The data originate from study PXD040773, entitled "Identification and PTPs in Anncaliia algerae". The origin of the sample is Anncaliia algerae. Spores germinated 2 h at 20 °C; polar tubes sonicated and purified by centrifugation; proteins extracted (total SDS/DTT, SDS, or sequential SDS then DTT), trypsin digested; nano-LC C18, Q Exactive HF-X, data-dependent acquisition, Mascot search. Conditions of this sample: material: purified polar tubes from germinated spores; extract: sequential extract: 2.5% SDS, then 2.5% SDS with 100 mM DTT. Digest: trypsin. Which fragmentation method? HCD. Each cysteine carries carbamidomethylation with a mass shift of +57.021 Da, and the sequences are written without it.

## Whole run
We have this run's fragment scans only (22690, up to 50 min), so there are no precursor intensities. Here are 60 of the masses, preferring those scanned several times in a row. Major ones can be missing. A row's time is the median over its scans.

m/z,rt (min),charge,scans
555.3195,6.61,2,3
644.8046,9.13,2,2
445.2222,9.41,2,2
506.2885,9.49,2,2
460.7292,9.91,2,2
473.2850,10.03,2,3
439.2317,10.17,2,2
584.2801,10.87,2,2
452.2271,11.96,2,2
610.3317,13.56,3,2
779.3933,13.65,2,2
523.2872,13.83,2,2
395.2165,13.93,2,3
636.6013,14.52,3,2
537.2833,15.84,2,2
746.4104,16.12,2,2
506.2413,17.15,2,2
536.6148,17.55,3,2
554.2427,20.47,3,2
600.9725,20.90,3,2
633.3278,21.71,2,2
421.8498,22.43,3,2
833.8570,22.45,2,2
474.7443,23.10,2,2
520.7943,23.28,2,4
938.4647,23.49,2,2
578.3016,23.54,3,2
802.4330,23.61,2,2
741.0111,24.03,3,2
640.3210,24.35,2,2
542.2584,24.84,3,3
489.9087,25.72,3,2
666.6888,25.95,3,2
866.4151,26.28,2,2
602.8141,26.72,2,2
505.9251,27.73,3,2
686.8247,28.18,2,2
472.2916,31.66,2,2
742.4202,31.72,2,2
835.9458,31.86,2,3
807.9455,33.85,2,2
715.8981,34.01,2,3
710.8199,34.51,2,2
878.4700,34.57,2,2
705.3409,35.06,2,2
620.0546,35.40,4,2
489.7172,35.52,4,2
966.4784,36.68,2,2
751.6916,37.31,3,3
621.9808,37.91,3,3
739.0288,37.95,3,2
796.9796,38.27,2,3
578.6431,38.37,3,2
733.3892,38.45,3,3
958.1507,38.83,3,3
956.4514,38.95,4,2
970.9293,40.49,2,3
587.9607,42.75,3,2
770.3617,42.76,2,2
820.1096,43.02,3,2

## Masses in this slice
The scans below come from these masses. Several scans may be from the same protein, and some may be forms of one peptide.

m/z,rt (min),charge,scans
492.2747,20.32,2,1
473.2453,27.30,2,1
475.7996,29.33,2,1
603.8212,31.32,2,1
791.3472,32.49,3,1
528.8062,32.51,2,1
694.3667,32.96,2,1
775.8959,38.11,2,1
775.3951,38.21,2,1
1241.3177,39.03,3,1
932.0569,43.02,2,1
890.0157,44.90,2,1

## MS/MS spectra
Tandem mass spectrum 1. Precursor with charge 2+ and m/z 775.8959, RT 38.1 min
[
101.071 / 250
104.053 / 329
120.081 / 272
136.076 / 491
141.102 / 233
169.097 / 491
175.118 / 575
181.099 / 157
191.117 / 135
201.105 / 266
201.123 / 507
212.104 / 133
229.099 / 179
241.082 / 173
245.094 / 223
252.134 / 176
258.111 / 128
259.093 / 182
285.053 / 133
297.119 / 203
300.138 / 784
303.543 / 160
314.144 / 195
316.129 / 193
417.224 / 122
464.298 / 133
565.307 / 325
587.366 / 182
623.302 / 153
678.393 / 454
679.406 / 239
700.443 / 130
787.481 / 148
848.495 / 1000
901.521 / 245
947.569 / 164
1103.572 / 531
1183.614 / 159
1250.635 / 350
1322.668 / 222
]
Top candidate: MPAFSDNSIWIIR selected as M+1 (confidence 0.99)
Identified fragments:
[
101.071 / 250 <?>
104.053 / 329 <Imm-M>
120.081 / 272 <Imm-F>
136.076 / 491 <?>
141.102 / 233 <?>
169.097 / 491 <?>
175.118 / 575 <y1>
181.099 / 157 <?>
191.117 / 135 <?>
201.105 / 266 <a2>
201.123 / 507 <?>
212.104 / 133 <?>
229.099 / 179 <b2>
241.082 / 173 <?>
245.094 / 223 <?>
252.134 / 176 <?>
258.111 / 128 <?>
259.093 / 182 <?>
285.053 / 133 <?>
297.119 / 203 <?>
300.138 / 784 <b3>
303.543 / 160 <?>
314.144 / 195 <?>
316.129 / 193 <?>
417.224 / 122 <?>
464.298 / 133 <?>
565.307 / 325 <?>
587.366 / 182 <y4>
623.302 / 153 <?>
678.393 / 454 <?>
679.406 / 239 <?>
700.443 / 130 <y5>
787.481 / 148 <y6>
848.495 / 1000 <?>
901.521 / 245 <y7>
947.569 / 164 <?>
1103.572 / 531 <y9>
1183.614 / 159 <?>
1250.635 / 350 <y10>
1322.668 / 222 <?>
]

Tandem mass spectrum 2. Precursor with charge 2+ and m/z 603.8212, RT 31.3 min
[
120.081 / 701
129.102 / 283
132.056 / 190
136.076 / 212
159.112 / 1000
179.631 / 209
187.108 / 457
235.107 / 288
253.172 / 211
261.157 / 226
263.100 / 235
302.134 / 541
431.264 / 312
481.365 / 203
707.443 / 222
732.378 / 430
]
Top candidate: SVDVFLDGINK (confidence 0.90)
Identified fragments:
[
120.081 / 701 <Imm-F>
129.102 / 283 <y1-H2O>
132.056 / 190 <?>
136.076 / 212 <?>
159.112 / 1000 <a2>
179.631 / 209 <?>
187.108 / 457 <b2>
235.107 / 288 <?>
253.172 / 211 <?>
261.157 / 226 <y2>
263.100 / 235 <?>
302.134 / 541 <b3>
431.264 / 312 <y4>
481.365 / 203 <?>
707.443 / 222 <?>
732.378 / 430 <?>
]

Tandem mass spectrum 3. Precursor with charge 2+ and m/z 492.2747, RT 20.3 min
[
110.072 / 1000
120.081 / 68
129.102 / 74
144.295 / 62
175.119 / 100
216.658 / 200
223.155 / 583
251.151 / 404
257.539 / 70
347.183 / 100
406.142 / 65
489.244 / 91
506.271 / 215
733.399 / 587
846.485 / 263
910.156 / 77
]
Top candidate: HLNLPFSR (confidence 0.98)
Identified fragments:
[
110.072 / 1000 <Imm-H>
120.081 / 68 <Imm-F>
129.102 / 74 <?>
144.295 / 62 <?>
175.119 / 100 <y1>
216.658 / 200 <?>
223.155 / 583 <a2>
251.151 / 404 <b2>
257.539 / 70 <?>
347.183 / 100 <b3-H2O>
406.142 / 65 <?>
489.244 / 91 <y4-NH3>
506.271 / 215 <y4>
733.399 / 587 <y6>
846.485 / 263 <y7>
910.156 / 77 <?>
]

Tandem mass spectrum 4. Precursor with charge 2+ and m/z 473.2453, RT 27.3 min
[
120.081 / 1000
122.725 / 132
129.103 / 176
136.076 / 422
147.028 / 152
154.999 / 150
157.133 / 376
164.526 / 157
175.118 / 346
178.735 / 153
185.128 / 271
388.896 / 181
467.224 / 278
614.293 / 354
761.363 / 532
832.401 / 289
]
Top candidate: LAFFYER (confidence 0.90)
Identified fragments:
[
120.081 / 1000 <Imm-F>
122.725 / 132 <?>
129.103 / 176 <?>
136.076 / 422 <Imm-Y>
147.028 / 152 <?>
154.999 / 150 <?>
157.133 / 376 <a2>
164.526 / 157 <?>
175.118 / 346 <y1>
178.735 / 153 <?>
185.128 / 271 <b2>
388.896 / 181 <?>
467.224 / 278 <y3>
614.293 / 354 <y4>
761.363 / 532 <y5>
832.401 / 289 <y6>
]

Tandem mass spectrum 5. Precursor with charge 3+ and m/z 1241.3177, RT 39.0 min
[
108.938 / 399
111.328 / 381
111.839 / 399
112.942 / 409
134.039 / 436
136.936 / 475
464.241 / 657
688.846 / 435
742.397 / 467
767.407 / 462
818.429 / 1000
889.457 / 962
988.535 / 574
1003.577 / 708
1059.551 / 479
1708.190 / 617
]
Top candidate: KLASLFELTPAEYNSIIQSGSSVQVAVAPSAVSETK (confidence 0.60)
Identified fragments:
[
108.938 / 399 <?>
111.328 / 381 <?>
111.839 / 399 <?>
112.942 / 409 <?>
134.039 / 436 <?>
136.936 / 475 <?>
464.241 / 657 <y4>
688.846 / 435 <?>
742.397 / 467 <?>
767.407 / 462 <?>
818.429 / 1000 <y8>
889.457 / 962 <y9>
988.535 / 574 <y10>
1003.577 / 708 <b9>
1059.551 / 479 <y11>
1708.190 / 617 <?>
]

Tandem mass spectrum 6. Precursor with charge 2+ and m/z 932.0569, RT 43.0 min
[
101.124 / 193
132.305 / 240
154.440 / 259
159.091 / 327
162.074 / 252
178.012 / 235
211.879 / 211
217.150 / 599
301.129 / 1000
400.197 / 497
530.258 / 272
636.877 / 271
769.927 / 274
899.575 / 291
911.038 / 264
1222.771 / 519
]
Top candidate: WNVLQPLIIQSITPLK (confidence 0.60)
Identified fragments:
[
101.124 / 193 <?>
132.305 / 240 <?>
154.440 / 259 <?>
159.091 / 327 <Imm-W>
162.074 / 252 <?>
178.012 / 235 <?>
211.879 / 211 <?>
217.150 / 599 <?>
301.129 / 1000 <b2>
400.197 / 497 <b3>
530.258 / 272 <?>
636.877 / 271 <?>
769.927 / 274 <?>
899.575 / 291 <?>
911.038 / 264 <?>
1222.771 / 519 <y11>
]

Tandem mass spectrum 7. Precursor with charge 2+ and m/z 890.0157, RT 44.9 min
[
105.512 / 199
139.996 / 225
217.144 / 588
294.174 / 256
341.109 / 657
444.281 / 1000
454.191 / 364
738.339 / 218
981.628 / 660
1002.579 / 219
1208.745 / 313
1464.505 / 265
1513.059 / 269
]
Top candidate: ENDLVNLPITLLPSLK (confidence 0.60)
Identified fragments:
[
105.512 / 199 <?>
139.996 / 225 <?>
217.144 / 588 <?>
294.174 / 256 <?>
341.109 / 657 <b3-H2O>
444.281 / 1000 <y4>
454.191 / 364 <b4-H2O>
738.339 / 218 <?>
981.628 / 660 <y9>
1002.579 / 219 <?>
1208.745 / 313 <y11>
1464.505 / 265 <?>
1513.059 / 269 <?>
]

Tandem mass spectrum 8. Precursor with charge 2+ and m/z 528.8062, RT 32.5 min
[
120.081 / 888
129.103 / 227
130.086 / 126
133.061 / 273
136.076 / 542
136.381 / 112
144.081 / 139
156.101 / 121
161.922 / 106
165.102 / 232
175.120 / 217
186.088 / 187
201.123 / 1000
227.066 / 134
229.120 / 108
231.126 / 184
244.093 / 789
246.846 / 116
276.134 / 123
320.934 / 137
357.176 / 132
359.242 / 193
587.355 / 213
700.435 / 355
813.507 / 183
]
Top candidate: DQLIIDIAR (confidence 0.99)
Identified fragments:
[
120.081 / 888 <?>
129.103 / 227 <?>
130.086 / 126 <?>
133.061 / 273 <?>
136.076 / 542 <?>
136.381 / 112 <?>
144.081 / 139 <?>
156.101 / 121 <?>
161.922 / 106 <?>
165.102 / 232 <?>
175.120 / 217 <y1>
186.088 / 187 <?>
201.123 / 1000 <?>
227.066 / 134 <b2-NH3>
229.120 / 108 <y4-NH3²⁺>
231.126 / 184 <?>
244.093 / 789 <b2>
246.846 / 116 <?>
276.134 / 123 <?>
320.934 / 137 <?>
357.176 / 132 <b3>
359.242 / 193 <y3>
587.355 / 213 <y5>
700.435 / 355 <y6>
813.507 / 183 <y7>
]

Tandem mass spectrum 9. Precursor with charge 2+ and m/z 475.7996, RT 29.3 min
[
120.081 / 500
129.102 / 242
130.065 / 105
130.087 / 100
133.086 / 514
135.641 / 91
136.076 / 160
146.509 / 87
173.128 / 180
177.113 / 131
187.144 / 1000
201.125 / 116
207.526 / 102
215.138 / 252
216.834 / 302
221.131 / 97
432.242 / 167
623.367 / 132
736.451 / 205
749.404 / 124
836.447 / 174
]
Top candidate: TLLYSLIK (confidence 0.90)
Identified fragments:
[
120.081 / 500 <?>
129.102 / 242 <y1-H2O>
130.065 / 105 <?>
130.087 / 100 <y1-NH3>
133.086 / 514 <?>
135.641 / 91 <?>
136.076 / 160 <Imm-Y>
146.509 / 87 <?>
173.128 / 180 <?>
177.113 / 131 <?>
187.144 / 1000 <a2>
201.125 / 116 <?>
207.526 / 102 <?>
215.138 / 252 <b2>
216.834 / 302 <?>
221.131 / 97 <?>
432.242 / 167 <?>
623.367 / 132 <y5>
736.451 / 205 <y6>
749.404 / 124 <?>
836.447 / 174 <?>
]

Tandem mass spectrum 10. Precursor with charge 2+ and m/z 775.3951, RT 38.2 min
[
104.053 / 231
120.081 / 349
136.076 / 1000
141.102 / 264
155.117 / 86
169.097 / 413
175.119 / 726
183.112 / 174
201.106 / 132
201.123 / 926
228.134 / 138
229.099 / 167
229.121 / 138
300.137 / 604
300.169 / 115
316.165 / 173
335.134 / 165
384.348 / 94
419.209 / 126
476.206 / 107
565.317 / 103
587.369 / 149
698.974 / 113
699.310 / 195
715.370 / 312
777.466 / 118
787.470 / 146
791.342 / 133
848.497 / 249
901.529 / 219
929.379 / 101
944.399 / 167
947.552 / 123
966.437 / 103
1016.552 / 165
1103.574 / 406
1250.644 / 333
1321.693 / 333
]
Top candidate: MPAFSDNSIWIIR (confidence 0.99)
Identified fragments:
[
104.053 / 231 <Imm-M>
120.081 / 349 <Imm-F>
136.076 / 1000 <?>
141.102 / 264 <internal PA-CO>
155.117 / 86 <?>
169.097 / 413 <internal PA>
175.119 / 726 <y1>
183.112 / 174 <internal SI-H2O>
201.106 / 132 <a2>
201.123 / 926 <internal SI>
228.134 / 138 <?>
229.099 / 167 <b2>
229.121 / 138 <?>
300.137 / 604 <b3>
300.169 / 115 <internal IW>
316.165 / 173 <internal PAF>
335.134 / 165 <?>
384.348 / 94 <?>
419.209 / 126 <?>
476.206 / 107 <?>
565.317 / 103 <?>
587.369 / 149 <y4>
698.974 / 113 <?>
699.310 / 195 <?>
715.370 / 312 <?>
777.466 / 118 <?>
787.470 / 146 <y6>
791.342 / 133 <?>
848.497 / 249 <?>
901.529 / 219 <y7>
929.379 / 101 <?>
944.399 / 167 <?>
947.552 / 123 <?>
966.437 / 103 <?>
1016.552 / 165 <y8>
1103.574 / 406 <y9>
1250.644 / 333 <y10>
1321.693 / 333 <y11>
]

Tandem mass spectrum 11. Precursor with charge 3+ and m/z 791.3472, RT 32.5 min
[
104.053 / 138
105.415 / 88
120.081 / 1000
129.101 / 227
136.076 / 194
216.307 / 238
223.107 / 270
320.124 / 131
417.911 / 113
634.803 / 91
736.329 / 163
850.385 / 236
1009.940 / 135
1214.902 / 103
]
Top candidate: KEATKPAAAEEDDDIDFGDMFG (confidence 0.60)
Identified fragments:
[
104.053 / 138 <Imm-M>
105.415 / 88 <?>
120.081 / 1000 <Imm-F>
129.101 / 227 <?>
136.076 / 194 <?>
216.307 / 238 <?>
223.107 / 270 <y2>
320.124 / 131 <internal DFG>
417.911 / 113 <?>
634.803 / 91 <?>
736.329 / 163 <b14²⁺>
850.385 / 236 <b16²⁺>
1009.940 / 135 <b19²⁺>
1214.902 / 103 <?>
]

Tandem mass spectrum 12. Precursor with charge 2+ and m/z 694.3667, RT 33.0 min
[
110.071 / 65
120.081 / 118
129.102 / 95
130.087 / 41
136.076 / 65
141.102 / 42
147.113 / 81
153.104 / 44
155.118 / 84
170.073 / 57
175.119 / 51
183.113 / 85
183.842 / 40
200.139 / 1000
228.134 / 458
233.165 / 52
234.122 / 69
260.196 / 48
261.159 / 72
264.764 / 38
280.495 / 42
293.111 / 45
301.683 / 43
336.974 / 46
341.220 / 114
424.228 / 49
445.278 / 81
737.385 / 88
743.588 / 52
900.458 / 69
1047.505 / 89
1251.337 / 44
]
Top candidate: NIIFYYENALK (confidence 0.99)
Identified fragments:
[
110.071 / 65 <?>
120.081 / 118 <Imm-F>
129.102 / 95 <y1-H2O>
130.087 / 41 <y1-NH3>
136.076 / 65 <Imm-Y>
141.102 / 42 <?>
147.113 / 81 <y1>
153.104 / 44 <?>
155.118 / 84 <?>
170.073 / 57 <?>
175.119 / 51 <?>
183.113 / 85 <?>
183.842 / 40 <?>
200.139 / 1000 <a2>
228.134 / 458 <b2>
233.165 / 52 <internal IF-CO>
234.122 / 69 <?>
260.196 / 48 <y2>
261.159 / 72 <internal IF>
264.764 / 38 <?>
280.495 / 42 <?>
293.111 / 45 <internal YE>
301.683 / 43 <?>
336.974 / 46 <?>
341.220 / 114 <b3>
424.228 / 49 <?>
445.278 / 81 <y4>
737.385 / 88 <y6>
743.588 / 52 <?>
900.458 / 69 <y7>
1047.505 / 89 <y8>
1251.337 / 44 <?>
]

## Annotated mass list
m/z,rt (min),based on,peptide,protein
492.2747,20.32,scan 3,HLNLPFSR,60S acidic ribosomal protein P1 (A0A059F0H5)
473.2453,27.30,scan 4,LAFFYER,V-type proton ATPase catalytic subunit A (A0A059EWM7)
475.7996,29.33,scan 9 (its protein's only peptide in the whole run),TLLYSLIK,AAA+ ATPase domain-containing protein (A0A059F504) (rests on one peptide)
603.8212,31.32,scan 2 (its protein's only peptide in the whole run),SVDVFLDGINK,CLASP N-terminal domain-containing protein (A0A059EZQ2) (rests on one peptide)
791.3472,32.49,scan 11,KEATKPAAAEEDDDIDFGDMFG (uncertain),"60S acidic ribosomal protein P1 (A0A059F0H5), if the peptide is right"
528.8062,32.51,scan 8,DQLIIDIAR,V-type proton ATPase catalytic subunit A (A0A059EWM7)
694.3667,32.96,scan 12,NIIFYYENALK,V-type proton ATPase catalytic subunit A (A0A059EWM7)
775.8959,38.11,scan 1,MPAFSDNSIWIIR selected as M+1,Inorganic phosphate transporter (A0A059F2V0)
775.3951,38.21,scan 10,MPAFSDNSIWIIR,Inorganic phosphate transporter (A0A059F2V0)
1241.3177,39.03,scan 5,KLASLFELTPAEYNSIIQSGSSVQVAVAPSAVSETK (uncertain),"60S acidic ribosomal protein P1 (A0A059F0H5), if the peptide is right"
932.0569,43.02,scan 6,WNVLQPLIIQSITPLK (uncertain),"Inorganic phosphate transporter (A0A059F2V0), if the peptide is right"
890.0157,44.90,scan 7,ENDLVNLPITLLPSLK (uncertain),"V-type proton ATPase catalytic subunit A (A0A059EWM7), if the peptide is right"

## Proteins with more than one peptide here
- Scans 4, 8 and 12: 3 peptides of V-type proton ATPase catalytic subunit A (H312_03283, A0A059EWM7). These scans cover residues 399-405, 521-529 and 559-569 of its 622 residues. Scan 7 may belong here too.